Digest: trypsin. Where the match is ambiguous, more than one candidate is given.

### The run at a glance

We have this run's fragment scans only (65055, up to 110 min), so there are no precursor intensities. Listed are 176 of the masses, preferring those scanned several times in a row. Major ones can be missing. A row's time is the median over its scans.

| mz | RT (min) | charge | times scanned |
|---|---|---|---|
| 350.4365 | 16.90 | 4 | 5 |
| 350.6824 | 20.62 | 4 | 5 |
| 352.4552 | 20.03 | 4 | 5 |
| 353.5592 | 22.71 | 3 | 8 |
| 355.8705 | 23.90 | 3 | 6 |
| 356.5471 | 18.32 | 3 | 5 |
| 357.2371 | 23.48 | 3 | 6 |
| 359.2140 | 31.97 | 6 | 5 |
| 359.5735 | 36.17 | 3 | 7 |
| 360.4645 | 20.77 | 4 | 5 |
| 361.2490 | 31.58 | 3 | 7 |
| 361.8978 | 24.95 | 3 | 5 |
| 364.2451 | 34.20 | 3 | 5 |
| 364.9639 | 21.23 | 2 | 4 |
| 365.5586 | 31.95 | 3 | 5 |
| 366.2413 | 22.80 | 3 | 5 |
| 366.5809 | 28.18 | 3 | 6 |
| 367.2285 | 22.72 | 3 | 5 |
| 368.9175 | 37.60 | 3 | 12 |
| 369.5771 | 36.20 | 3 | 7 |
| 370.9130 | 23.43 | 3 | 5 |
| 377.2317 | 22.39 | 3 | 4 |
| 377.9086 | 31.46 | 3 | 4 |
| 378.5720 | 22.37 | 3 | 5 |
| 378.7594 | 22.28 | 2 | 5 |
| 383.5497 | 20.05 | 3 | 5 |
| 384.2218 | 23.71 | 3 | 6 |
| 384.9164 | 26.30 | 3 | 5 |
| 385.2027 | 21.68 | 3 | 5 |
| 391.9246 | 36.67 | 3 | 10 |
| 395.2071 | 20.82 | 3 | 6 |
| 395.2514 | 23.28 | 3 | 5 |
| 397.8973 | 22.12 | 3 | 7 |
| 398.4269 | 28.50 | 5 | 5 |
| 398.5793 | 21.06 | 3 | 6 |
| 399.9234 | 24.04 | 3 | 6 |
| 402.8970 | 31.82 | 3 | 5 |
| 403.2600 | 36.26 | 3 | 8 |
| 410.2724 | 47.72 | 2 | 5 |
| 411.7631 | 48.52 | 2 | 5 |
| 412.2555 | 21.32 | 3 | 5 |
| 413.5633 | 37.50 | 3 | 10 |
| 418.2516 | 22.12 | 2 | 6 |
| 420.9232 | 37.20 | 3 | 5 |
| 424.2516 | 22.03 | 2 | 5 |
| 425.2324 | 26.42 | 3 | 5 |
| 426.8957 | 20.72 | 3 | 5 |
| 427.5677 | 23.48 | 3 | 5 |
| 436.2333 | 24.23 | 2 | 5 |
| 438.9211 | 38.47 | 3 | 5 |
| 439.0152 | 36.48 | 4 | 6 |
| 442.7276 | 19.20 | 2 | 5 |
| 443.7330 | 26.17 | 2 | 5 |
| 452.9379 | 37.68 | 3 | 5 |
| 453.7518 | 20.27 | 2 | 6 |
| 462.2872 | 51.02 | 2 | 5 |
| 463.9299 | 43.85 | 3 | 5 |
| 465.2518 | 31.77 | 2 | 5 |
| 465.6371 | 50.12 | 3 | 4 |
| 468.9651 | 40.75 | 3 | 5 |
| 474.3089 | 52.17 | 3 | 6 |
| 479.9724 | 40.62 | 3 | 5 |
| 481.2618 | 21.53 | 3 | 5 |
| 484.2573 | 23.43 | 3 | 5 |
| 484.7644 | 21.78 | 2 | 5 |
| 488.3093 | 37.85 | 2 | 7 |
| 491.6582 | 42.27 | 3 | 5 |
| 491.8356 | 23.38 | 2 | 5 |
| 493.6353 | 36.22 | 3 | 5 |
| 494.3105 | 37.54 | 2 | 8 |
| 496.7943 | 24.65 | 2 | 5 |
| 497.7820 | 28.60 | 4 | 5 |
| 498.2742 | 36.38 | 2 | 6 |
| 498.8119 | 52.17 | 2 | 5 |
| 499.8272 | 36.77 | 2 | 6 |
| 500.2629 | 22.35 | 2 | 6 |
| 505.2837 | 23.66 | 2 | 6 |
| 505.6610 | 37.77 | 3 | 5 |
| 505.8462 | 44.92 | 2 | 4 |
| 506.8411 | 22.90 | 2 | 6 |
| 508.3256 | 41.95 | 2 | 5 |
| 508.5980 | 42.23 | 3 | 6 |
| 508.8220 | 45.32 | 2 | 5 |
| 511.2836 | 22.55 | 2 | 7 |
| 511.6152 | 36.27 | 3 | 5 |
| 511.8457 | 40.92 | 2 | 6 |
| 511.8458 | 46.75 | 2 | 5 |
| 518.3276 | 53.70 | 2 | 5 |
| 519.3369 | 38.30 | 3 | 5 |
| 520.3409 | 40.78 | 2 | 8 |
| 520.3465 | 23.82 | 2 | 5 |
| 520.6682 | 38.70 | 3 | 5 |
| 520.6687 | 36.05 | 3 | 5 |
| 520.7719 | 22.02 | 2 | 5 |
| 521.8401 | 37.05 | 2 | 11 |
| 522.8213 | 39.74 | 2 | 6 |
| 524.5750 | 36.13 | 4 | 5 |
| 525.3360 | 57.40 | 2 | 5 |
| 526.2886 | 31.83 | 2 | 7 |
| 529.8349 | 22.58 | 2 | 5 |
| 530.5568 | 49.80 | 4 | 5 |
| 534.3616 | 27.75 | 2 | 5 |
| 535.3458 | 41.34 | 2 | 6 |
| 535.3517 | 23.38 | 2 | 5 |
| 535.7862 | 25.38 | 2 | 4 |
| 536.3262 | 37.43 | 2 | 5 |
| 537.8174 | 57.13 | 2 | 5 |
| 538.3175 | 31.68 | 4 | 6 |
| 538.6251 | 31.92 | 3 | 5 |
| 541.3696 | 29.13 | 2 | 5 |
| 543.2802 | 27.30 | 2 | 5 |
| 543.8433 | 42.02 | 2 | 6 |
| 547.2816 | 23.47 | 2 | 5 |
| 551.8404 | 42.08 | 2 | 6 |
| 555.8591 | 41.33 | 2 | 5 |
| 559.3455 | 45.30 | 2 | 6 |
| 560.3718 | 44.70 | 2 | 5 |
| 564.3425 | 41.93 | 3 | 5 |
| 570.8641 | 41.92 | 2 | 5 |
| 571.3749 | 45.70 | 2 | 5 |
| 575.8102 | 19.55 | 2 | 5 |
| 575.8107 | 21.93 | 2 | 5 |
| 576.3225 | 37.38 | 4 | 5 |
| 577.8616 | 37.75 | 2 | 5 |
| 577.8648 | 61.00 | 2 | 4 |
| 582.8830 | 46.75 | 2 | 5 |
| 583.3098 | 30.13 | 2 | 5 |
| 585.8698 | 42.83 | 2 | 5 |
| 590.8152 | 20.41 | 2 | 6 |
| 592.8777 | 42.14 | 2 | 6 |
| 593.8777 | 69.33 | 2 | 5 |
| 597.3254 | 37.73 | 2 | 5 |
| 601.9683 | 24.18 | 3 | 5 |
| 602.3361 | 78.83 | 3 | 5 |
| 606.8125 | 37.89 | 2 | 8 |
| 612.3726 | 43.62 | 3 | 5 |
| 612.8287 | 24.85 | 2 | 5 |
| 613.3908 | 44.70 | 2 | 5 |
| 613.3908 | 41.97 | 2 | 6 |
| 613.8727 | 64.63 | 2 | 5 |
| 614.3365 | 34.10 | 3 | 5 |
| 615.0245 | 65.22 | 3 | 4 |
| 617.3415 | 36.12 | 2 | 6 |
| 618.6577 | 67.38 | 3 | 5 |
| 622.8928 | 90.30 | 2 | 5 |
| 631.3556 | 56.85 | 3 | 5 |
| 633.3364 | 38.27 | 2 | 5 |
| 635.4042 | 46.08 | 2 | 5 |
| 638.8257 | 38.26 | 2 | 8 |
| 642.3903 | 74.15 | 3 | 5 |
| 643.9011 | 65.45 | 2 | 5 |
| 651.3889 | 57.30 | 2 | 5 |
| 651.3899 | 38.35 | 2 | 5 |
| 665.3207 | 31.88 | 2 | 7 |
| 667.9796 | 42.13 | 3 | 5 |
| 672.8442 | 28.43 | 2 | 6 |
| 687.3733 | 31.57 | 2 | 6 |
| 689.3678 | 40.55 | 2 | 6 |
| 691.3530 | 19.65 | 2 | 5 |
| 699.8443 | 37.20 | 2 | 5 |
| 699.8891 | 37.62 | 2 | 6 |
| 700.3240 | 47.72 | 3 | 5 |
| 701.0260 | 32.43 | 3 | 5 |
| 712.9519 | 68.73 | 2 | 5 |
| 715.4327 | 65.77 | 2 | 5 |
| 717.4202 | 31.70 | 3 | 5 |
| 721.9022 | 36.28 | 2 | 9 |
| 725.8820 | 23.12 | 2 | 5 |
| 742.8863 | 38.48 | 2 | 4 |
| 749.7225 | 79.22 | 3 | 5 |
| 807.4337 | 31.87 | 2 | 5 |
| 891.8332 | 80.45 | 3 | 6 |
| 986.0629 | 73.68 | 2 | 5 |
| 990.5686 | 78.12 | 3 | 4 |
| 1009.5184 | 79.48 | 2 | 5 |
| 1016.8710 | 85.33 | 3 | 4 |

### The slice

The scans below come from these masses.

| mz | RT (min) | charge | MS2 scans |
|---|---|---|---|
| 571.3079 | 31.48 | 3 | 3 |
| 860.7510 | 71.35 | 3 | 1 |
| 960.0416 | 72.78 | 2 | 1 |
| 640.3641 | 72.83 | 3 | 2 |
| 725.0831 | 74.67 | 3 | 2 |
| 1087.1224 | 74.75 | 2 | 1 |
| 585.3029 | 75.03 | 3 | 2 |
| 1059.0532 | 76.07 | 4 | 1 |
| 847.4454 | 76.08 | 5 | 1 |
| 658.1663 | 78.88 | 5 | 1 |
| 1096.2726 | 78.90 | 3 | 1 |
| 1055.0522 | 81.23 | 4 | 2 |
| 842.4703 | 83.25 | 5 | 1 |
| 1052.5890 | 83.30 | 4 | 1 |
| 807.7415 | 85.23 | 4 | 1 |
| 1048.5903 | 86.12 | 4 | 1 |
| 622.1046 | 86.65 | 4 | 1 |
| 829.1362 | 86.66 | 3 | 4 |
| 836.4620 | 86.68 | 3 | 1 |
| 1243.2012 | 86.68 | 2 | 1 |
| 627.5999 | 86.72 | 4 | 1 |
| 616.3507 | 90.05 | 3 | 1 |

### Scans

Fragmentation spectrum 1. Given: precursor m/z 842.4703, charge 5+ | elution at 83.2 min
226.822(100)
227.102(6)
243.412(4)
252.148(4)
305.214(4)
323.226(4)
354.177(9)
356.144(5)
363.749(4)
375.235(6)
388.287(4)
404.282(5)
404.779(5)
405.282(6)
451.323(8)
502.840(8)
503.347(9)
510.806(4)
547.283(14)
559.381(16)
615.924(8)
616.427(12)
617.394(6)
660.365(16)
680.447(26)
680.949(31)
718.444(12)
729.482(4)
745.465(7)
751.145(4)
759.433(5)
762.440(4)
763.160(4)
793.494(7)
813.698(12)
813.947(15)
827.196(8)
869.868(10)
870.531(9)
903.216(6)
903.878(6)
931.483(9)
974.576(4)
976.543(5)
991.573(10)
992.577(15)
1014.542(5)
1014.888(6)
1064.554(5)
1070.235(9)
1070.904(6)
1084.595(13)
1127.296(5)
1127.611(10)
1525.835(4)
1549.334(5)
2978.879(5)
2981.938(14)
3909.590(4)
Peaks accounted for:
y(3) +LSR: 375.235
y(5) +GD: 547.283
y(6) +I: 660.365
y(7) +V: 759.433
y(9) +GD: 931.483
b(2)++ +(tmtpro)-AK(tmtpro): 404.779
b(4)++ +PV: 502.840
b(5)++ +L: 559.381
b(6)++ +L: 615.924
b(7)++ +E: 680.447
internal PEE: 356.144
whole tag: 305.214
b(4)++ M+1: 503.347
b(6)++ M+1: 616.427
b(7)++ M+1: 680.949
Possible peptides: {"(tmtpro)-AK(tmtpro)PVLLEPIM(ox)K(tmtpro)VEVETPEEN(deam)TGDVIGDLSR": "50%", "(tmtpro)-AK(tmtpro)PVLLEPIM(ox)K(tmtpro)VEVETPEENTGDVIGDLSR isolated at M+1": "35%", "anything else": "15%"}
Either deamidation, or the instrument picked a heavier isotope.

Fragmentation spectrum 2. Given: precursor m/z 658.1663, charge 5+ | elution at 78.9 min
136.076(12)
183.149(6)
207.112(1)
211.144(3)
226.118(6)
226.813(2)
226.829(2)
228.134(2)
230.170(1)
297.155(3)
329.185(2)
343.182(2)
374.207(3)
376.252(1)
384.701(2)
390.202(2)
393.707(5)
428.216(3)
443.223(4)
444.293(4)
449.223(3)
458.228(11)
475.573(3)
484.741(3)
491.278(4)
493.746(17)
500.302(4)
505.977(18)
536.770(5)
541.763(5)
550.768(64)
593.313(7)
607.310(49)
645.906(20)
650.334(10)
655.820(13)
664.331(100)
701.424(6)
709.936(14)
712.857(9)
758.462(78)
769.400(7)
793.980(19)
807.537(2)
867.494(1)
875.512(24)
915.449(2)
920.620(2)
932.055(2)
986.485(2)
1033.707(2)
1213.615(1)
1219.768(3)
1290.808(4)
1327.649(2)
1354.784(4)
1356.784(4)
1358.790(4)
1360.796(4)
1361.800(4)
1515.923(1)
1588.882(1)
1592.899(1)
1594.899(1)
Peaks accounted for:
y(4): 807.537
y(5) +L: 920.620
y(6) +L: 1033.707
y(8) +GE: 1219.768
y(9) +A: 1290.808
y(9)++: 645.906
y(10)++ +Q: 709.936
y(11) +P: 1515.923
y(11)++: 758.462
y(11)+++: 505.977
y(12)++ +A: 793.980
y(13)++ +Y: 875.512
y(14)++ +L: 932.055
b(1) +(tmtpro)-A: 376.252
b(2) +D: 491.278
b(4)++ +GH: 343.182
b(5)++ +T: 393.707
b(6) +E: 915.449
b(6)++: 458.228
b(7) +A: 986.485
b(7)++: 493.746
b(8)++ +N: 550.768
b(9) +L: 1213.615
b(9)++: 607.310
b(10) +N: 1327.649
b(10)++: 664.331
b(11)++ +P: 712.857
b(12)++ +L: 769.400
y(10)-NH3++: 701.424
b(5)-H2O++: 384.701
b(6)-H2O++: 449.223
b(7)-H2O++: 484.741
b(8)-H2O++: 541.763
b(10)-NH3++: 655.820
internal PL-CO: 183.149
internal PL: 211.144
internal PQ: 226.118
internal NL: 228.134
internal APQ: 297.155
internal PLY: 374.207
internal EANL: 428.216
imm. Y: 136.076
Possible peptides: {"(tmtpro)-ADGHTEANLNPLYAPQAGELLSLK(tmtpro)R": "99%"}

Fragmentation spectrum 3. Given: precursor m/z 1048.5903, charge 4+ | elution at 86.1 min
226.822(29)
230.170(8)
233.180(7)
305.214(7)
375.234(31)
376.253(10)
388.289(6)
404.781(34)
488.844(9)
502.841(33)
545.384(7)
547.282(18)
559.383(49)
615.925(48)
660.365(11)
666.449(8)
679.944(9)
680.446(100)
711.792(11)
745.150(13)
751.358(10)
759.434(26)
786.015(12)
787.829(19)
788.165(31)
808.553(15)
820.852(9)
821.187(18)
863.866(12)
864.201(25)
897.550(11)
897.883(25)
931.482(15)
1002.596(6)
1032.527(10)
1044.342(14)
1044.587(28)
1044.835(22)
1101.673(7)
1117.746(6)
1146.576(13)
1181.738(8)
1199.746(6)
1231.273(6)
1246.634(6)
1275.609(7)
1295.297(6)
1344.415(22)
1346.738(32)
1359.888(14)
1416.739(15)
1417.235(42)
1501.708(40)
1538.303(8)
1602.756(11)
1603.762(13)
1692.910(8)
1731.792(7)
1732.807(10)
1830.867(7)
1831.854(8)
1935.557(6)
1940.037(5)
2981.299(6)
Peaks accounted for:
y(3) +LSR: 375.234
y(5) +GD: 547.282
y(6) +I: 660.365
y(7) +V: 759.434
y(9) +GD: 931.482
y(10) +T: 1032.527
y(11) +N: 1146.576
y(12) +E: 1275.609
y(14) +PE: 1501.708
y(14)++: 751.358
y(15) +T: 1602.756
y(16) +E: 1731.792
y(17) +V: 1830.867
y(23)++: 1416.739
b(1) +(tmtpro)-A: 376.253
b(2) +K(tmtpro): 808.553
b(2)++: 404.781
b(4)++ +PV: 502.841
b(5)++ +L: 559.383
b(6)++ +L: 615.925
b(7) +E: 1359.888
b(7)++: 680.446
b(11)+++: 711.792
b(13)+++ +VE: 787.829
b(14)+++ +V: 820.852
b(15)++ +E: 1295.297
b(15)+++: 863.866
b(16)+++ +T: 897.550
precursor-NH3++++: 1044.342
internal PIMK(tmtpro)VE: 1002.596
whole tag: 305.214
b(13)+++ M+1: 788.165
b(14)+++ M+1: 821.187
b(15)+++ M+1: 864.201
b(16)+++ M+1: 897.883
precursor-NH3++++ M+1: 1044.587
precursor-NH3++++ M+2: 1044.835
y(23)++ M+1: 1417.235
y(15) M+1: 1603.762
y(16) M+1: 1732.807
Possible peptides: {"(tmtpro)-AK(tmtpro)PVLLEPIMK(tmtpro)VEVETPEENTGDVIGDLSR": "99%"}

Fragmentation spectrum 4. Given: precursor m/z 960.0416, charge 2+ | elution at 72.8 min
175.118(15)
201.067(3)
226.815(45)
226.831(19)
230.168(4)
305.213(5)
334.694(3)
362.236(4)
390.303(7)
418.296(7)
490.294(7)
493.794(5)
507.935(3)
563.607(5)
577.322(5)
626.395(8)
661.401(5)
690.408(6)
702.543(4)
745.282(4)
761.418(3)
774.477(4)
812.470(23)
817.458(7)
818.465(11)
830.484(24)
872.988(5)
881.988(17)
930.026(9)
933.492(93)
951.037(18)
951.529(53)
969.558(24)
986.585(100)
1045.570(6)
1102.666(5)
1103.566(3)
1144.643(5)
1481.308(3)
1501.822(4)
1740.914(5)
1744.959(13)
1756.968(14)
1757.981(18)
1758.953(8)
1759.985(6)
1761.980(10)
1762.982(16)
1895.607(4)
Peaks accounted for:
y(1) +R: 175.118
y(8): 986.585
y(8)++: 493.794
b(1) +(tmtpro)-G: 362.236
b(2) +Q: 490.294
b(3) +S: 577.322
b(4) +L: 690.408
b(5) +Q: 818.465
b(6) +D: 933.492
b(13): 1744.959
b(13)++: 872.988
y(8)-NH3: 969.558
precursor-H2O++: 951.037
precursor-NH3++: 951.529
whole tag: 305.213
Possible peptides: {"(tmtpro)-GQSLQDPFLNALRR": "99%"}

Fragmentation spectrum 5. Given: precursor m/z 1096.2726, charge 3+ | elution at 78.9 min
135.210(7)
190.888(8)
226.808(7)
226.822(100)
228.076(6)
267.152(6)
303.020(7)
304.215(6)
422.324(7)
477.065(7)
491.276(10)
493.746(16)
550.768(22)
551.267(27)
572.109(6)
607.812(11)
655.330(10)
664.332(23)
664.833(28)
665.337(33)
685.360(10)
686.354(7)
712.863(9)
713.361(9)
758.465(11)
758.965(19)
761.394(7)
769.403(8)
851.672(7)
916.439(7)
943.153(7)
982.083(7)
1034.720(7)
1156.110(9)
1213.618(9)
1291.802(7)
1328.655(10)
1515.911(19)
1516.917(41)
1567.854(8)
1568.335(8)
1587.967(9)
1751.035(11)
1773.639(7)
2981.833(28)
Same neutral mass as scan 2, in a different charge state and at about the same time. Shared peaks include scan 2's b(7)++, b(8)++, b(9), b(10)++, b(11)++, b(12)++, y(11) and y(11)++.
Peaks accounted for:
y(2)++ +K(tmtpro)R: 304.215
y(11): 1515.911
y(11)++: 758.465
b(2) +(tmtpro)-AD: 491.276
b(4) +GH: 685.360
b(7)++ +TEA: 493.746
b(8)++ +N: 550.768
b(9) +L: 1213.618
b(10)++ +N: 664.332
b(11)++ +P: 712.863
b(12)++ +L: 769.403
b(10)-H2O++: 655.330
b(8)++ M+1: 551.267
b(10)++ M+1: 664.833
b(10)++ M+2: 665.337
b(11)++ M+1: 713.361
y(11)++ M+1: 758.965
Possible peptides: {"(tmtpro)-ADGHTEANLNPLYAPQAGELLSLK(tmtpro)R": "90%"}

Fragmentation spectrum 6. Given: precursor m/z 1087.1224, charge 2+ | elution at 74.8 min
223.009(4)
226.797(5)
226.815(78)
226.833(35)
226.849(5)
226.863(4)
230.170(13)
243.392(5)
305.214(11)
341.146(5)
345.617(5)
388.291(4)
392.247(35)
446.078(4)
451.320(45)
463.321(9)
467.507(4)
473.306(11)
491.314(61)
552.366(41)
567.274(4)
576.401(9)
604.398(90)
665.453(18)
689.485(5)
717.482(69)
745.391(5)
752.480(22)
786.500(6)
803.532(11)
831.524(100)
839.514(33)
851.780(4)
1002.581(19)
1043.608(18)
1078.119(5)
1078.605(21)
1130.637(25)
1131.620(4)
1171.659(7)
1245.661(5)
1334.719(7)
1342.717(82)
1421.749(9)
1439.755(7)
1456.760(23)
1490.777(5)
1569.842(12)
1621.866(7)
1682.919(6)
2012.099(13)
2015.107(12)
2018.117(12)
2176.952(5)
Peaks accounted for:
y(1) +K(tmtpro): 451.320
y(2) +T: 552.366
y(3) +L: 665.453
y(4) +S: 752.480
y(5) +S: 839.514
y(6) +Y: 1002.581
y(7) +Q: 1130.637
y(8) +D: 1245.661
y(9) +P: 1342.717
y(10) +N: 1456.760
y(11) +L: 1569.842
y(12) +I: 1682.919
b(1) +(tmtpro)-S: 392.247
b(2) +V: 491.314
b(3) +I: 604.398
b(4) +L: 717.482
b(5) +N: 831.524
b(7) +PD: 1043.608
b(8) +Q: 1171.659
b(9) +Y: 1334.719
b(10) +S: 1421.749
b(12) +SL: 1621.866
b(2)-H2O: 473.306
b(11)-H2O: 1490.777
a(2): 463.321
a(3): 576.401
a(4): 689.485
a(5): 803.532
precursor-H2O++: 1078.119
precursor-NH3++: 1078.605
internal PDQ: 341.146
whole tag: 305.214
Possible peptides: {"(tmtpro)-SVILNPDQYSSLTK(tmtpro)": "99%"}

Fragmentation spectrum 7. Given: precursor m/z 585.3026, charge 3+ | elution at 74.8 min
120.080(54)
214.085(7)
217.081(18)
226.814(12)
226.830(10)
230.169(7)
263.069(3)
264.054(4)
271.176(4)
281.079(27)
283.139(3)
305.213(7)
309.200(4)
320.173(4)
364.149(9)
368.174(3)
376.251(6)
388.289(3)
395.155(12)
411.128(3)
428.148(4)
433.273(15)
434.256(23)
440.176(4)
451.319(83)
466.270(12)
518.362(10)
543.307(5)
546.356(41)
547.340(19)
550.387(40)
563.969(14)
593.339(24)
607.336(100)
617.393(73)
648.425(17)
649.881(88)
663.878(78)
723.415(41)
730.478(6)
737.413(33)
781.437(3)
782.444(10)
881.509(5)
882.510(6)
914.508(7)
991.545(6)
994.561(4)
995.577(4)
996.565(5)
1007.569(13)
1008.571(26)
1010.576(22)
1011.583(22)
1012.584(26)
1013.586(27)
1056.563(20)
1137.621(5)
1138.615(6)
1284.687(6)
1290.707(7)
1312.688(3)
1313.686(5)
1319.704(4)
Peaks accounted for:
y(2) +M(ox)D: 281.079
y(3) +F: 428.148
b(1) +(tmtpro)-E: 434.256
b(2) +I: 547.340
b(5)++ +PMR: 466.270
b(7)++ +PG: 543.307
b(8)++ +Q: 607.336
b(9)++ +L: 663.878
b(10)++ +F: 737.413
y(2)-CH4SO: 217.081
y(2)-H2O: 263.069
y(3)-CH4SO: 364.149
b(5)-NH3: 914.508
b(6)-H2O: 1010.576
precursor-CH4SO+++: 563.969
internal PGQ: 283.139
imm. F: 120.080
whole tag: 305.213
b(6)-H2O M+1: 1011.583
b(6)-H2O M+2: 1012.584
b(6)-H2O M+3: 1013.586
Possible peptides: {"(tmtpro)-EIPMRPGQLFM(ox)D": "99%"}

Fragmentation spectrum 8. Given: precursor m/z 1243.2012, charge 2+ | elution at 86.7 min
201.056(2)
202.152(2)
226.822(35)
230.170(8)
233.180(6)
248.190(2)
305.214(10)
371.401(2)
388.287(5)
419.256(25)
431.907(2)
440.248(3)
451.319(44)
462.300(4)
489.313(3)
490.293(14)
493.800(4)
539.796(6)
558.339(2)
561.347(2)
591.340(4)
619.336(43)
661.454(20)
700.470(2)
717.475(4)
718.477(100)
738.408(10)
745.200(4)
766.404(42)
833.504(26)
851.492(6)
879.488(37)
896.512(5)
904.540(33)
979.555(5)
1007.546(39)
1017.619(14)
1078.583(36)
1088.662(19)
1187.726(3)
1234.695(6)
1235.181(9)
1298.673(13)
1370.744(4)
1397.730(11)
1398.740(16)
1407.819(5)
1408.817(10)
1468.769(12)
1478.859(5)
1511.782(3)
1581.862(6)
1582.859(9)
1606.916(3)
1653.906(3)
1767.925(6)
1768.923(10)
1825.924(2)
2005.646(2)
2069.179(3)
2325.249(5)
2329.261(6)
Peaks accounted for:
y(1) +K(tmtpro): 451.319
y(3) +PL: 661.454
y(4) +G: 718.477
y(5) +D: 833.504
y(6) +A: 904.540
y(7) +I: 1017.619
y(8) +A: 1088.662
y(9) +V: 1187.726
y(11) +YG: 1407.819
y(12) +A: 1478.859
y(13) +Q: 1606.916
b(1) +(tmtpro)-N: 419.256
b(2) +A: 490.293
b(3) +E: 619.336
b(4) +F: 766.404
b(5) +L: 879.488
b(6) +Q: 1007.546
b(7) +A: 1078.583
b(9) +YG: 1298.673
b(10) +V: 1397.730
b(11) +A: 1468.769
b(12) +I: 1581.862
b(14) +AD: 1767.925
y(4)-H2O: 700.470
y(14)-H2O++: 851.492
a(2): 462.300
a(3): 591.340
a(4): 738.408
a(6): 979.555
precursor-NH3++: 1234.695
whole tag: 305.214
b(10) M+1: 1398.740
b(12) M+1: 1582.859
b(14) M+1: 1768.923
Possible peptides: {"(tmtpro)-NAEFLQAYGVAIADGPLK(tmtpro)": "99%"}

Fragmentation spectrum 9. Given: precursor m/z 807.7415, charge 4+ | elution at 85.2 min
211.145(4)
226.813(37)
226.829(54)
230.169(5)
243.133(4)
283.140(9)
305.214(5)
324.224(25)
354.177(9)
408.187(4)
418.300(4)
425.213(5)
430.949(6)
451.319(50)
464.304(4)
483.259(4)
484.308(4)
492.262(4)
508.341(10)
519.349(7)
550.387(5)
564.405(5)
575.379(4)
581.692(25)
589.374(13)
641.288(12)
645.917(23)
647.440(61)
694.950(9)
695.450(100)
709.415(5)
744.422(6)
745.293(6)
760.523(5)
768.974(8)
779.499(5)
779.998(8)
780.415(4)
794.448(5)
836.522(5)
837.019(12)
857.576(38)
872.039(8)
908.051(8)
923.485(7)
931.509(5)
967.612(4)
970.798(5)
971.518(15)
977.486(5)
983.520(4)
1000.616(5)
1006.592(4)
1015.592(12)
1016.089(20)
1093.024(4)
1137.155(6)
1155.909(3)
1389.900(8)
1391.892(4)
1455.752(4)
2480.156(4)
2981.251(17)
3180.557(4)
Peaks accounted for:
y(1) +K(tmtpro): 451.319
y(2) +V: 550.387
y(3) +P: 647.440
y(3)++: 324.224
y(4) +L: 760.523
y(5) +P: 857.576
b(3) +(tmtpro)-TEK(tmtpro): 967.612
b(3)++: 484.308
b(5)++ +PI: 589.374
b(6)++ +L: 645.917
b(7) +V: 1389.900
b(7)++: 695.450
b(9)++ +PA: 779.499
b(10)++ +N: 836.522
b(11)++ +A: 872.039
b(14)++ +ATD: 1015.592
b(14)-H2O++: 1006.592
internal PI: 211.145
internal IE: 243.133
internal PAN: 283.140
internal PANA: 354.177
internal PANAA: 425.213
whole tag: 305.214
b(9)++ M+1: 779.998
b(14)++ M+1: 1016.089
Possible peptides: {"(tmtpro)-TEK(tmtpro)PILVPANAATDIEVPLPVK(tmtpro)": "99%"}

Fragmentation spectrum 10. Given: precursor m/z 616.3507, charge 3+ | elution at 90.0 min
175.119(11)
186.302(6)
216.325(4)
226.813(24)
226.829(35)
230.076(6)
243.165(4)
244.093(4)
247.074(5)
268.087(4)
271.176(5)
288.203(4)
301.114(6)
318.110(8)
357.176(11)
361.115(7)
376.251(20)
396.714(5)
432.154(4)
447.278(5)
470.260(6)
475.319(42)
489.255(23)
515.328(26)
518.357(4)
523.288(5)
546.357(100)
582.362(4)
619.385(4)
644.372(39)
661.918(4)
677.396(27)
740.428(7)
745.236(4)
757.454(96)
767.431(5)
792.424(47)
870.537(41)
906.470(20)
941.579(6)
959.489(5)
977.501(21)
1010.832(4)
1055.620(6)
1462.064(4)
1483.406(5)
Peaks accounted for:
y(1) +R: 175.119
y(2) +L: 288.203
y(4) +NI: 515.328
y(5) +E: 644.372
y(6) +L: 757.454
y(7) +I: 870.537
y(8) +A: 941.579
y(9) +N: 1055.620
b(1) +(tmtpro)-A: 376.251
b(2) +V: 475.319
b(3) +A: 546.357
b(4) +M: 677.396
b(5) +D: 792.424
b(6) +N: 906.470
b(7) +A: 977.501
y(2)-NH3: 271.176
y(6)-NH3: 740.428
b(7)-H2O: 959.489
a(3): 518.357
internal DN: 230.076
internal EN: 244.093
internal MD: 247.074
internal DNA: 301.114
internal AMD: 318.110
internal LEN: 357.176
internal MDN: 361.115
internal AMDN: 432.154
internal ILEN: 470.260
Possible peptides: {"(tmtpro)-AVAMDNAILENILR": "99%"}

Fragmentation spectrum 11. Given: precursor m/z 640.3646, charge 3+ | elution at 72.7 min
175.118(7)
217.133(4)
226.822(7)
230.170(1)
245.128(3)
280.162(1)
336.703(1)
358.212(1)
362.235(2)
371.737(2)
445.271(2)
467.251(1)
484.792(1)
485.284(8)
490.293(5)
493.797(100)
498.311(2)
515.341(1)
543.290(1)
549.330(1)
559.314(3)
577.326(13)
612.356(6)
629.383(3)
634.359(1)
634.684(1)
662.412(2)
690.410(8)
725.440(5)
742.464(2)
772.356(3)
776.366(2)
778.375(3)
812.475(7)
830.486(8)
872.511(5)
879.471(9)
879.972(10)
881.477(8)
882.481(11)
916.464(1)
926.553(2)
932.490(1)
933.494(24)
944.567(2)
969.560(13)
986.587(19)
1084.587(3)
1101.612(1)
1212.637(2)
Same neutral mass as scan 4, in a different charge state and at about the same time. The peaks in common include that scan's b(1), b(2), b(3), b(4), b(6), y(1), y(8) and y(8)++.
Peaks accounted for:
y(1) +R: 175.118
y(4) +ALR: 515.341
y(5) +N: 629.383
y(6) +L: 742.464
y(6)++: 371.737
y(7)++ +F: 445.271
y(8) +P: 986.587
y(8)++: 493.797
y(9) +D: 1101.612
b(1) +(tmtpro)-G: 362.235
b(2) +Q: 490.293
b(3) +S: 577.326
b(4) +L: 690.410
b(6) +QD: 933.494
y(4)-NH3: 498.311
y(5)-NH3: 612.356
y(6)-NH3: 725.440
y(7)-NH3: 872.511
y(8)-NH3: 969.560
y(8)-NH3++: 485.284
y(9)-NH3: 1084.587
y(10)-NH3: 1212.637
b(3)-H2O: 559.314
b(6)-NH3: 916.464
a(3): 549.330
a(4): 662.412
precursor-H2O+++: 634.359
precursor-NH3+++: 634.684
internal PF-CO: 217.133
internal PF: 245.128
internal PFL: 358.212
internal PFLNA: 543.290
Possible peptides: {"(tmtpro)-GQSLQDPFLNALRR": "99%"}

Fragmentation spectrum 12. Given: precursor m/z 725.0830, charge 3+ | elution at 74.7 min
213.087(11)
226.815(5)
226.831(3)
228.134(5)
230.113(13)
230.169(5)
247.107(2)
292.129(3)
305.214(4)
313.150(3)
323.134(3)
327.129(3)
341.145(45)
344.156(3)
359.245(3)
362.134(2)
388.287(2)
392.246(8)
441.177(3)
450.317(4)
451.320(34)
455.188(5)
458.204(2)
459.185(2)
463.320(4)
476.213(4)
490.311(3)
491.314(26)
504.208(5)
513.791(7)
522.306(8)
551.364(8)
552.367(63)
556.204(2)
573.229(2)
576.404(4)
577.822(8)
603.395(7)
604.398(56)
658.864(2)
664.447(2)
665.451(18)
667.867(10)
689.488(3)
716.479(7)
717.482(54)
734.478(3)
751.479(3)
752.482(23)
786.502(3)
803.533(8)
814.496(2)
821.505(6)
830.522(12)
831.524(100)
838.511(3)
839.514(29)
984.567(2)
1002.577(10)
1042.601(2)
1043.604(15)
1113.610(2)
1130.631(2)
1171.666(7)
The same neutral mass as scan 6, at another charge and at about the same time. Recurring here: scan 6's b(8), y(1), y(2), y(3), y(4), y(5), y(6) and y(7).
Peaks accounted for:
y(1) +K(tmtpro): 451.320
y(2) +T: 552.367
y(3) +L: 665.451
y(4) +S: 752.482
y(5) +S: 839.514
y(6) +Y: 1002.577
y(7) +Q: 1130.631
b(1) +(tmtpro)-S: 392.246
b(2) +V: 491.314
b(3) +I: 604.398
b(4) +L: 717.482
b(5) +N: 831.524
b(7) +PD: 1043.604
b(8) +Q: 1171.666
y(4)-H2O: 734.478
y(5)-H2O: 821.505
y(6)-H2O: 984.567
y(7)-NH3: 1113.610
b(5)-NH3: 814.496
a(2): 463.320
a(3): 576.404
a(4): 689.488
a(5): 803.533
internal PD: 213.087
internal LN: 228.134
internal QY: 292.129
internal NPD: 327.129
internal PDQ: 341.145
internal NPDQ: 455.188
internal PDQY: 504.208
whole tag: 305.214
Possible peptides: {"(tmtpro)-SVILNPDQYSSLTK(tmtpro)": "99%"}

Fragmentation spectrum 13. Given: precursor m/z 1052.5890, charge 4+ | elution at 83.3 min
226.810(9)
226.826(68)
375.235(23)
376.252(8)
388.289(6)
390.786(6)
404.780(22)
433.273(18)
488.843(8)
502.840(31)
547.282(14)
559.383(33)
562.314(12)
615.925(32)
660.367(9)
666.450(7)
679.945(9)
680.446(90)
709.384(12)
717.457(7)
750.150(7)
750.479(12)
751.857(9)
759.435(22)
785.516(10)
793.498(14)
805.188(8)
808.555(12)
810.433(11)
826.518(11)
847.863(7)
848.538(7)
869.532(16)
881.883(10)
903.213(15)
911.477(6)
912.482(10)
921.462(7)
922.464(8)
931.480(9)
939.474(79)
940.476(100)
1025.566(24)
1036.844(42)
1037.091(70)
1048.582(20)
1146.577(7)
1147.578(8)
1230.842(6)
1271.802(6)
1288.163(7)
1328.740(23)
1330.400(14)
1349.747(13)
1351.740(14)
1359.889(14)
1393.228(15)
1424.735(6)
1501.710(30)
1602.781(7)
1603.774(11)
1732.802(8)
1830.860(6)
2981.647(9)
Against scan 3, the neutral mass is about 15.99 Da heavier. The peaks in common include that scan's y(3), y(5), y(6), y(7), y(9), y(11), y(14) and y(17). Moved by the same mass, divided by the ion's charge: that scan's y(23)++ to 1424.735.
Peaks accounted for:
y(3) +LSR: 375.235
y(5) +GD: 547.282
y(6) +I: 660.367
y(7) +V: 759.435
y(9) +GD: 931.480
y(11) +NT: 1146.577
y(14) +PEE: 1501.710
y(17) +VET: 1830.860
y(23)++: 1424.735
b(1) +(tmtpro)-A: 376.252
b(2) +K(tmtpro): 808.555
b(2)++: 404.780
b(4)++ +PV: 502.840
b(5)++ +L: 559.383
b(6) +L: 1230.842
b(6)++: 615.925
b(7) +E: 1359.889
b(7)++: 680.446
b(9)++ +PI: 785.516
b(12)+++ +M(ox)K(tmtpro)V: 750.150
b(12)+++ M+1: 750.479
y(11) M+1: 1147.578
Possible peptides: {"(tmtpro)-AK(tmtpro)PVLLEPIM(ox)K(tmtpro)VEVETPEENTGDVIGDLSR": "99%"}

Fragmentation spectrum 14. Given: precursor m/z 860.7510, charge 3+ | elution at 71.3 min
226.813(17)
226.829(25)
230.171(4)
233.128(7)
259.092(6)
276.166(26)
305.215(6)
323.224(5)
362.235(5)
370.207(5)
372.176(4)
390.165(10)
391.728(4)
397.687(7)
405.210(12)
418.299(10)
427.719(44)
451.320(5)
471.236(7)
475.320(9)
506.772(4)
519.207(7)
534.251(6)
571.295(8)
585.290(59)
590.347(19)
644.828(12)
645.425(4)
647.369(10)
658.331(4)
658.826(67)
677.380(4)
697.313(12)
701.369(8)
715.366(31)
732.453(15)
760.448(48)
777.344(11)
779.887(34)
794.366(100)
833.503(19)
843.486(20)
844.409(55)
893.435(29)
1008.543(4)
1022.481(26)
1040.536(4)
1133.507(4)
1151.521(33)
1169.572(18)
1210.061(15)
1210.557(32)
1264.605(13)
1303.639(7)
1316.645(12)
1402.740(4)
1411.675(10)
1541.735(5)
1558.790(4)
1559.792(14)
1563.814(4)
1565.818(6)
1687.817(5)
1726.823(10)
Peaks accounted for:
y(2) +TR: 276.166
y(3) +E: 405.210
y(4) +E: 534.251
y(5) +Y: 697.313
y(6) +P: 794.366
y(6)++: 397.687
y(7) +V: 893.435
y(8) +E: 1022.481
y(9) +E: 1151.521
y(10) +I: 1264.605
y(11) +F: 1411.675
y(14) +SVE: 1726.823
b(3)++ +(tmtpro)-YRD: 370.207
b(4)++ +D: 427.719
b(5)++ +S: 471.236
b(6) +V: 1040.536
b(7) +E: 1169.572
b(7)++: 585.290
b(8) +F: 1316.645
b(8)++: 658.826
b(9)++ +I: 715.366
b(10)++ +E: 779.887
b(11) +E: 1687.817
b(11)++: 844.409
y(6)-NH3: 777.344
y(9)-H2O: 1133.507
b(10)-NH3: 1541.735
internal EE: 259.092
internal IEE: 372.176
internal PYE: 390.165
internal PYEE: 519.207
whole tag: 305.215
Possible peptides: {"(tmtpro)-YRDDSVEFIEEVPYEETR": "99%"}

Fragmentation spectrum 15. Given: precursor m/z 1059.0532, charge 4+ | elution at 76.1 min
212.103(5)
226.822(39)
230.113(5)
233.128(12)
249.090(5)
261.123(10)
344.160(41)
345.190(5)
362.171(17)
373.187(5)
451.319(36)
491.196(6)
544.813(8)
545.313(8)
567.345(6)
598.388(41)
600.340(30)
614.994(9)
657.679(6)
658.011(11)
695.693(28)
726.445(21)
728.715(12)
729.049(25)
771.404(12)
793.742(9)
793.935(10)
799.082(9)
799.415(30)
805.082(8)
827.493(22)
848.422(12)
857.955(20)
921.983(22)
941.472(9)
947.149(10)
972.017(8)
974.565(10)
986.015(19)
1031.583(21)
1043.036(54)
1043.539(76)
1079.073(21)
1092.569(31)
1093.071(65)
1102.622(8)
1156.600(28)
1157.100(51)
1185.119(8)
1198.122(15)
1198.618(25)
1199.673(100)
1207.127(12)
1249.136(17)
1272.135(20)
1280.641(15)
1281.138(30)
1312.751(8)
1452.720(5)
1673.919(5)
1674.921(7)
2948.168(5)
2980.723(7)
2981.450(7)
Peaks accounted for:
y(1) +K(tmtpro): 451.319
y(2) +F: 598.388
y(3) +Q: 726.445
y(4) +T: 827.493
y(5) +F: 974.565
y(6) +G: 1031.583
y(7) +A: 1102.622
y(8) +P: 1199.673
y(8)++: 600.340
y(9) +L: 1312.751
y(12) +PYT: 1673.919
b(2) +(tmtpro)-YV: 567.345
b(6)++: 544.813
b(12)++: 857.955
b(13)++ +Q: 921.983
b(13)+++: 614.994
b(14)++ +Q: 986.015
b(14)+++: 657.679
b(15)++ +N: 1043.036
b(15)+++: 695.693
b(16)++ +V: 1092.569
b(16)+++: 728.715
b(17)++ +Q: 1156.600
b(17)+++: 771.404
b(18)++ +T: 1207.127
b(18)+++: 805.082
b(19)++ +M(ox): 1280.641
b(18)-H2O++: 1198.122
b(18)-NH3++: 1198.618
b(19)-NH3++: 1272.135
b(22)-NH3++: 1452.720
internal QT-H2O: 212.103
internal QT: 230.113
internal PY-CO: 233.128
internal TM(ox): 249.090
internal PY: 261.123
internal PYT-H2O: 344.160
internal PYT: 362.171
internal PAGF: 373.187
b(6)++ M+1: 545.313
b(14)+++ M+1: 658.011
b(16)+++ M+1: 729.049
b(15)++ M+1: 1043.539
b(16)++ M+1: 1093.071
b(17)++ M+1: 1157.100
b(19)++ M+1: 1281.138
y(12) M+1: 1674.921
Possible peptides: {"(tmtpro)-YVEVHRPLSAEEQQNVQTM(ox)PYTLPAGFTQFK(tmtpro)": "99%"}

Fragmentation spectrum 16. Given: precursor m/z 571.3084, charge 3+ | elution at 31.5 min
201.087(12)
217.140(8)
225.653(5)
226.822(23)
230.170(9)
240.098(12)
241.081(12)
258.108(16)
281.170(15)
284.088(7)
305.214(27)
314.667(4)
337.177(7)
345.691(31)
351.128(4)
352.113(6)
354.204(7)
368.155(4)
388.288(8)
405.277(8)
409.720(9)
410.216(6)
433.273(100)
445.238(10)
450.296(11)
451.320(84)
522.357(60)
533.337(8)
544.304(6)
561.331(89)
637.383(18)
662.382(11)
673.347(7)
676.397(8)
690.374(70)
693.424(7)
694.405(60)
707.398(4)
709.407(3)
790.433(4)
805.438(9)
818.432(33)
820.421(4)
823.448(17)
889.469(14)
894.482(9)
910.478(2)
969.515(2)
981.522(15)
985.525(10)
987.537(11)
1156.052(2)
Peaks accounted for:
y(1) +K(tmtpro): 451.320
y(2) +A: 522.357
y(3) +N(deam): 637.383
y(4) +G: 694.405
y(5) +E: 823.448
y(6) +A: 894.482
b(1) +(tmtpro)-Q: 433.273
b(2) +Q: 561.331
b(3) +E: 690.374
b(4) +Q: 818.432
b(5) +A: 889.469
y(4)-H2O: 676.397
y(5)-H2O: 805.438
b(2)-NH3: 544.304
b(3)-NH3: 673.347
a(1): 405.277
a(2): 533.337
a(3): 662.382
a(4): 790.433
internal AE: 201.087
internal QE-H2O: 240.098
internal QE: 258.108
whole tag: 305.214
Possible peptides: {"(tmtpro)-QQEQAEGN(deam)AK(tmtpro)": "99%"}

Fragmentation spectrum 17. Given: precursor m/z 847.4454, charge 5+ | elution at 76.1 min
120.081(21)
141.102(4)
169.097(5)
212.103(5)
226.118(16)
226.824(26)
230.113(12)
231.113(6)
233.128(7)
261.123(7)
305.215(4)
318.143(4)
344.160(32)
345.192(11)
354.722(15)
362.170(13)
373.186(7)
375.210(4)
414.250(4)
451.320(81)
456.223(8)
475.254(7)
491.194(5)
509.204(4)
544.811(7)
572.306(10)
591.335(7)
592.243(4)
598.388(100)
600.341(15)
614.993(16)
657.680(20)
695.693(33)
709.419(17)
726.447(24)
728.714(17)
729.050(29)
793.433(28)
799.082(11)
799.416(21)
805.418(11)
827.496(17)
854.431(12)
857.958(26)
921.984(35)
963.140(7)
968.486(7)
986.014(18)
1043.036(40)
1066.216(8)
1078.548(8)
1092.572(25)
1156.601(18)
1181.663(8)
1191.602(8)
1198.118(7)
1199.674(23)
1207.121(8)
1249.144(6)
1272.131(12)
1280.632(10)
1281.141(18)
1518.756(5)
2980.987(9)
Same neutral mass as scan 15, at another charge and at about the same time. The peaks in common include scan 15's b(18)++, b(19)++, y(1), y(2), y(3), y(4), y(8) and y(8)++.
Peaks accounted for:
y(1) +K(tmtpro): 451.320
y(2) +F: 598.388
y(3) +Q: 726.447
y(4) +T: 827.496
y(4)++: 414.250
y(8): 1199.674
y(8)++: 600.341
b(6)++: 544.811
b(11)++: 793.433
b(12)++ +E: 857.958
b(12)+++: 572.306
b(13)++ +Q: 921.984
b(13)+++: 614.993
b(14)++ +Q: 986.014
b(14)+++: 657.680
b(15)++ +N: 1043.036
b(15)+++: 695.693
b(16)++ +V: 1092.572
b(16)+++: 728.714
b(17)++ +Q: 1156.601
b(18)++ +T: 1207.121
b(19)++ +M(ox): 1280.632
y(3)-NH3: 709.419
y(8)-H2O: 1181.663
y(8)-H2O++: 591.335
b(18)-H2O++: 1198.118
b(19)-NH3++: 1272.131
internal PA-CO: 141.102
internal PA: 169.097
internal QT-H2O: 212.103
internal PAG: 226.118
internal QT: 230.113
internal PY-CO: 233.128
internal PY: 261.123
internal PYT-H2O: 344.160
internal PYT: 362.170
internal PAGF: 373.186
internal PYTL: 475.254
internal TM(ox)PY: 509.204
imm. F: 120.081
whole tag: 305.215
b(16)+++ M+1: 729.050
b(19)++ M+1: 1281.141
Possible peptides: {"(tmtpro)-YVEVHRPLSAEEQQNVQTM(ox)PYTLPAGFTQFK(tmtpro)": "99%"}

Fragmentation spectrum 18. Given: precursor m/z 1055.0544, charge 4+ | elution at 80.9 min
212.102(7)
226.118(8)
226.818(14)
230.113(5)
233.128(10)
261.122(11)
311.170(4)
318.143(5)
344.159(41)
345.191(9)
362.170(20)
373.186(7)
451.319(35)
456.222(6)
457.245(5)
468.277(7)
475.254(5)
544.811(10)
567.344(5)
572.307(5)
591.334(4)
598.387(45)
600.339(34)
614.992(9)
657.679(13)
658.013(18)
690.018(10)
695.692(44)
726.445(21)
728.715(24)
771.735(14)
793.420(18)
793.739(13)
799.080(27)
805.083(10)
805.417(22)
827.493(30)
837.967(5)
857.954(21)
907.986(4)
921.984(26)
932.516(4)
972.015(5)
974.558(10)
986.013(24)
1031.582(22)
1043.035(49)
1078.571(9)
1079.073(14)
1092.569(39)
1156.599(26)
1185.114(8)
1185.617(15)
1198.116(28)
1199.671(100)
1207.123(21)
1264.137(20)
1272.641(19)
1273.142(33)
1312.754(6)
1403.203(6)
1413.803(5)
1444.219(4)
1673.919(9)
Relative to scan 15, the neutral mass is about 16.00 Da lighter. Shared peaks include scan 15's y(3), y(4), y(5), y(6), y(8), y(8)++, y(9) and y(12). Moved by the same mass, divided by the ion's charge: scan 15's b(19)++ to 1272.641.
Peaks accounted for:
y(1) +K(tmtpro): 451.319
y(2) +F: 598.387
y(3) +Q: 726.445
y(4) +T: 827.493
y(5) +F: 974.558
y(6) +G: 1031.582
y(8) +PA: 1199.671
y(8)++: 600.339
y(9) +L: 1312.754
y(10) +T: 1413.803
y(12) +PY: 1673.919
b(1) +(tmtpro)-Y: 468.277
b(2) +V: 567.344
b(5) +EVH: 932.516
b(6)++ +R: 544.811
b(12)++: 857.954
b(12)+++: 572.307
b(13)++ +Q: 921.984
b(13)+++: 614.992
b(14)++ +Q: 986.013
b(14)+++: 657.679
b(15)++ +N: 1043.035
b(15)+++: 695.692
b(16)++ +V: 1092.569
b(16)+++: 728.715
b(17)++ +Q: 1156.599
b(18)++ +T: 1207.123
b(18)+++: 805.083
b(19)++ +M: 1272.641
y(8)-H2O++: 591.334
b(18)-H2O++: 1198.116
b(19)-NH3++: 1264.137
b(22)-H2O++: 1444.219
internal QT-H2O: 212.102
internal PAG: 226.118
internal QT: 230.113
internal PY-CO: 233.128
internal PY: 261.122
internal PYT-H2O: 344.159
internal PYT: 362.170
internal PAGF: 373.186
internal PYTL: 475.254
b(14)+++ M+1: 658.013
b(18)+++ M+1: 805.417
b(19)++ M+1: 1273.142
Possible peptides: {"(tmtpro)-YVEVHRPLSAEEQQNVQTMPYTLPAGFTQFK(tmtpro)": "99%"}

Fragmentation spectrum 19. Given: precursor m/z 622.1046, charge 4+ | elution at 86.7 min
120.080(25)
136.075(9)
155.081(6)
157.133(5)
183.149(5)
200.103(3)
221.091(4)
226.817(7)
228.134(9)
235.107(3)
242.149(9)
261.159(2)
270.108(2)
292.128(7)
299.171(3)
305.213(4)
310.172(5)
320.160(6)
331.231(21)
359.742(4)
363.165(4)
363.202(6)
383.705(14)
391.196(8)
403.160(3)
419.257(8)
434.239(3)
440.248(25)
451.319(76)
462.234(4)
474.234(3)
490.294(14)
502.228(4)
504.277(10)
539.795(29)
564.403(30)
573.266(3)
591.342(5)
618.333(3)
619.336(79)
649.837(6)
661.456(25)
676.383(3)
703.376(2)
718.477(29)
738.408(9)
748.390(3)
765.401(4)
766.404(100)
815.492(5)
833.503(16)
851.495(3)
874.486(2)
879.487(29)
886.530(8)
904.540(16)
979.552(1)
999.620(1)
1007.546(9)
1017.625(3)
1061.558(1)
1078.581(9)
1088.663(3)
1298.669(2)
Same neutral mass as scan 8, in a different charge state and at about the same time. The peaks in common include that scan's b(9), y(1), y(3), y(4), y(5), y(6), y(7) and y(8).
Peaks accounted for:
y(1) +K(tmtpro): 451.319
y(2) +L: 564.403
y(3) +P: 661.456
y(3)++: 331.231
y(4) +G: 718.477
y(4)++: 359.742
y(5) +D: 833.503
y(6) +A: 904.540
y(7) +I: 1017.625
y(8) +A: 1088.663
b(1) +(tmtpro)-N: 419.257
b(2) +A: 490.294
b(3) +E: 619.336
b(4) +F: 766.404
b(5) +L: 879.487
b(6) +Q: 1007.546
b(7) +A: 1078.581
b(9) +YG: 1298.669
y(5)-H2O: 815.492
y(6)-H2O: 886.530
y(7)-H2O: 999.620
y(14)-H2O++: 851.495
b(4)-H2O: 748.390
b(7)-NH3: 1061.558
a(3): 591.342
a(4): 738.408
a(6): 979.552
internal GP: 155.081
internal QA: 200.103
internal YG: 221.091
internal GVA: 228.134
internal AY: 235.107
internal LQ: 242.149
internal FL: 261.159
internal DGP: 270.108
internal AYG: 292.128
internal YGV: 320.160
internal QAY: 363.165
internal AYGV: 391.196
imm. F: 120.080
imm. Y: 136.075
whole tag: 305.213
Possible peptides: {"(tmtpro)-NAEFLQAYGVAIADGPLK(tmtpro)": "99%"}

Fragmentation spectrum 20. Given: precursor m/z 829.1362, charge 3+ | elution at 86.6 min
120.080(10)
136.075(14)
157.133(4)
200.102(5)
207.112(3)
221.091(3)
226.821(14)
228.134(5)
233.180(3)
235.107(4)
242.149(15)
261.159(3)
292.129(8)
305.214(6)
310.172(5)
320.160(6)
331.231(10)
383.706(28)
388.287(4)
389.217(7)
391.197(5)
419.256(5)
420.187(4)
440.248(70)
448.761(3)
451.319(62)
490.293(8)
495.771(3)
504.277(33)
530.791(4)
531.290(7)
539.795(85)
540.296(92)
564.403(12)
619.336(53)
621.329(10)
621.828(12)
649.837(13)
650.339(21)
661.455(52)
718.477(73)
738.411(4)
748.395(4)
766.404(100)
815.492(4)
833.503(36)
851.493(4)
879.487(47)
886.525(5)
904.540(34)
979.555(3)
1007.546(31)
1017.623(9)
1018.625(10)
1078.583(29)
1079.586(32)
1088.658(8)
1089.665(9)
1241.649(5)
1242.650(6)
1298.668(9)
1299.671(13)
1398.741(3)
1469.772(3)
Same neutral mass as scan 8, in a different charge state and at about the same time. The peaks in common include that scan's b(9), y(1), y(3), y(4), y(5), y(6), y(7) and y(8).
Peaks accounted for:
y(1) +K(tmtpro): 451.319
y(2) +L: 564.403
y(3) +P: 661.455
y(3)++: 331.231
y(4) +G: 718.477
y(5) +D: 833.503
y(6) +A: 904.540
y(7) +I: 1017.623
y(8) +A: 1088.658
b(1) +(tmtpro)-N: 419.256
b(2) +A: 490.293
b(3) +E: 619.336
b(4) +F: 766.404
b(5) +L: 879.487
b(6) +Q: 1007.546
b(7) +A: 1078.583
b(8) +Y: 1241.649
b(9) +G: 1298.668
y(5)-H2O: 815.492
y(6)-H2O: 886.525
y(14)-H2O++: 851.493
b(4)-H2O: 748.395
a(4): 738.411
a(6): 979.555
internal QA: 200.102
internal AY-CO: 207.112
internal YG: 221.091
internal GVA: 228.134
internal AY: 235.107
internal LQ: 242.149
internal FL: 261.159
internal AYG: 292.129
internal YGV: 320.160
internal FLQ: 389.217
internal AYGV: 391.197
internal QAYG: 420.187
imm. F: 120.080
imm. Y: 136.075
whole tag: 305.214
y(7) M+1: 1018.625
b(7) M+1: 1079.586
y(8) M+1: 1089.665
b(8) M+1: 1242.650
b(9) M+1: 1299.671
Possible peptides: {"(tmtpro)-NAEFLQAYGVAIADGPLK(tmtpro)": "99%"}

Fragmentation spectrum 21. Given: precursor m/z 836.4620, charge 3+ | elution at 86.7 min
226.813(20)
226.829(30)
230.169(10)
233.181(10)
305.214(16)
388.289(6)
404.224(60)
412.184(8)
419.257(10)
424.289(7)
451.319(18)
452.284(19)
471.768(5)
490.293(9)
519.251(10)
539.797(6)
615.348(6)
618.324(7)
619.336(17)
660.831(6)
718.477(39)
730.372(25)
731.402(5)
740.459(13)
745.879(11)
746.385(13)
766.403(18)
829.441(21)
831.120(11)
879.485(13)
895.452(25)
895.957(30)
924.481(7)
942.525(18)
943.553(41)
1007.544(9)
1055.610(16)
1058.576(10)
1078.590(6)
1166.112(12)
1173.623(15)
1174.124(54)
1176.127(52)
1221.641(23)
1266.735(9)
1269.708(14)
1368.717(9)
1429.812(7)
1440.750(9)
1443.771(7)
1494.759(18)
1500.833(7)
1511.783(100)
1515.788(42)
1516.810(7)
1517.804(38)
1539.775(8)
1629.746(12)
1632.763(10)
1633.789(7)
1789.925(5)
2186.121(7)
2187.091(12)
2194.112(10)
Against scan 19, the neutral mass is about 21.97 Da heavier. Recurring here: scan 19's b(2), b(3), b(4), b(5), b(6), b(7), y(1) and y(4).
Peaks accounted for:
y(1) +K(tmtpro): 451.319
y(4) +GPL: 718.477
y(10): 1266.735
y(11) +Y: 1429.812
y(12) +A: 1500.833
b(1) +(tmtpro)-N: 419.257
b(2) +A: 490.293
b(3) +E: 619.336
b(4) +F: 766.403
b(5) +L: 879.485
b(6) +Q: 1007.544
b(7) +A: 1078.590
whole tag: 305.214
Possible peptides: {"(tmtpro)-NAEFLQAYGVAIADGPLK(tmtpro) with a sodium ion in place of a proton (+21.982 Da); the site is not settled": "90%"}

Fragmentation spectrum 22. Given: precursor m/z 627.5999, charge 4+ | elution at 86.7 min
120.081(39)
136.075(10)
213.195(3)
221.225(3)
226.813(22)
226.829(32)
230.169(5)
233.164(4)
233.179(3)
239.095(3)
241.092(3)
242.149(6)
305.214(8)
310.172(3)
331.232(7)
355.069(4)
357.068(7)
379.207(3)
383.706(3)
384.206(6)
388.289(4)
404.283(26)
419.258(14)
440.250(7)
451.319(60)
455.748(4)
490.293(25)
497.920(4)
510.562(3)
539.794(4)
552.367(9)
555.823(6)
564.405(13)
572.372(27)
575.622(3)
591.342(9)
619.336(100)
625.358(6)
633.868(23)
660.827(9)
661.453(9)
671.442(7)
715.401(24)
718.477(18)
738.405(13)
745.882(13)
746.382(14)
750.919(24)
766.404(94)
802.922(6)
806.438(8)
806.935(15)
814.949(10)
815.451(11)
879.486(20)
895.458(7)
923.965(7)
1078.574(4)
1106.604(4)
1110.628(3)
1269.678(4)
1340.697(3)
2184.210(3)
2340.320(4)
Same neutral mass as scan 21, in a different charge state and at about the same time. Recurring here: scan 21's b(1), b(2), b(3), b(4), b(5), b(7), y(1) and y(4).
Peaks accounted for:
y(1) +K(tmtpro): 451.319
y(2) +L: 564.405
y(3) +P: 661.453
y(3)++: 331.232
y(4) +G: 718.477
y(8)++: 555.823
y(10)++ +GV: 633.868
y(11)++ +Y: 715.401
y(12)++ +A: 750.919
y(13)++ +Q: 814.949
b(1) +(tmtpro)-N: 419.258
b(2) +A: 490.293
b(3) +E: 619.336
b(4) +F: 766.404
b(5) +L: 879.486
b(7) +QA: 1078.574
y(10)-NH3++: 625.358
y(13)-NH3++: 806.438
a(3): 591.342
a(4): 738.405
internal LQ: 242.149
imm. F: 120.081
imm. Y: 136.075
whole tag: 305.214
y(13)-NH3++ M+1: 806.935
y(13)++ M+1: 815.451
Possible peptides: {"(tmtpro)-NAEFLQAYGVAIADGPLK(tmtpro) with a sodium ion in place of a proton (+21.982 Da); the site is not settled": "90%"}

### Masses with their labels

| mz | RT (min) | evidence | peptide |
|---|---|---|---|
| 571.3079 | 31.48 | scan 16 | (tmtpro)-QQEQAEGN(deam)AK(tmtpro) |
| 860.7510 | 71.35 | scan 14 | (tmtpro)-YRDDSVEFIEEVPYEETR |
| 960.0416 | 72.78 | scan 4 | (tmtpro)-GQSLQDPFLNALRR |
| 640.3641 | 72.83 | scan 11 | (tmtpro)-GQSLQDPFLNALRR |
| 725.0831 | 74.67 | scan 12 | (tmtpro)-SVILNPDQYSSLTK(tmtpro) |
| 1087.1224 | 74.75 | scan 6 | (tmtpro)-SVILNPDQYSSLTK(tmtpro) |
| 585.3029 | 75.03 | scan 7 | (tmtpro)-EIPMRPGQLFM(ox)D |
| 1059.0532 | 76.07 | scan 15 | (tmtpro)-YVEVHRPLSAEEQQNVQTM(ox)PYTLPAGFTQFK(tmtpro) |
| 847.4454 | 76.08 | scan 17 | (tmtpro)-YVEVHRPLSAEEQQNVQTM(ox)PYTLPAGFTQFK(tmtpro) |
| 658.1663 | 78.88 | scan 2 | (tmtpro)-ADGHTEANLNPLYAPQAGELLSLK(tmtpro)R |
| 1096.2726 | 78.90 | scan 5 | (tmtpro)-ADGHTEANLNPLYAPQAGELLSLK(tmtpro)R |
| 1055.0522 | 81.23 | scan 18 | (tmtpro)-YVEVHRPLSAEEQQNVQTMPYTLPAGFTQFK(tmtpro) |
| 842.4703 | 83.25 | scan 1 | (tmtpro)-AK(tmtpro)PVLLEPIM(ox)K(tmtpro)VEVETPEEN(deam)TGDVIGDLSR (uncertain) |
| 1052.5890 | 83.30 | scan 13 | (tmtpro)-AK(tmtpro)PVLLEPIM(ox)K(tmtpro)VEVETPEENTGDVIGDLSR |
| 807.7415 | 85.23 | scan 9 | (tmtpro)-TEK(tmtpro)PILVPANAATDIEVPLPVK(tmtpro) |
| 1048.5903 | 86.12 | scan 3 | (tmtpro)-AK(tmtpro)PVLLEPIMK(tmtpro)VEVETPEENTGDVIGDLSR |
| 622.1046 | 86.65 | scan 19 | (tmtpro)-NAEFLQAYGVAIADGPLK(tmtpro) |
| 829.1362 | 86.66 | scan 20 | (tmtpro)-NAEFLQAYGVAIADGPLK(tmtpro) |
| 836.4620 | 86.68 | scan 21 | (tmtpro)-NAEFLQAYGVAIADGPLK(tmtpro) with a sodium ion in place of a proton (+21.982 Da); the site is not settled |
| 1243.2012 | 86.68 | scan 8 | (tmtpro)-NAEFLQAYGVAIADGPLK(tmtpro) |
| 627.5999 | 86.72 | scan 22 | (tmtpro)-NAEFLQAYGVAIADGPLK(tmtpro) plus a sodium ion in place of a proton (+21.982 Da), site not determined |
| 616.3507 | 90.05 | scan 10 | (tmtpro)-AVAMDNAILENILR |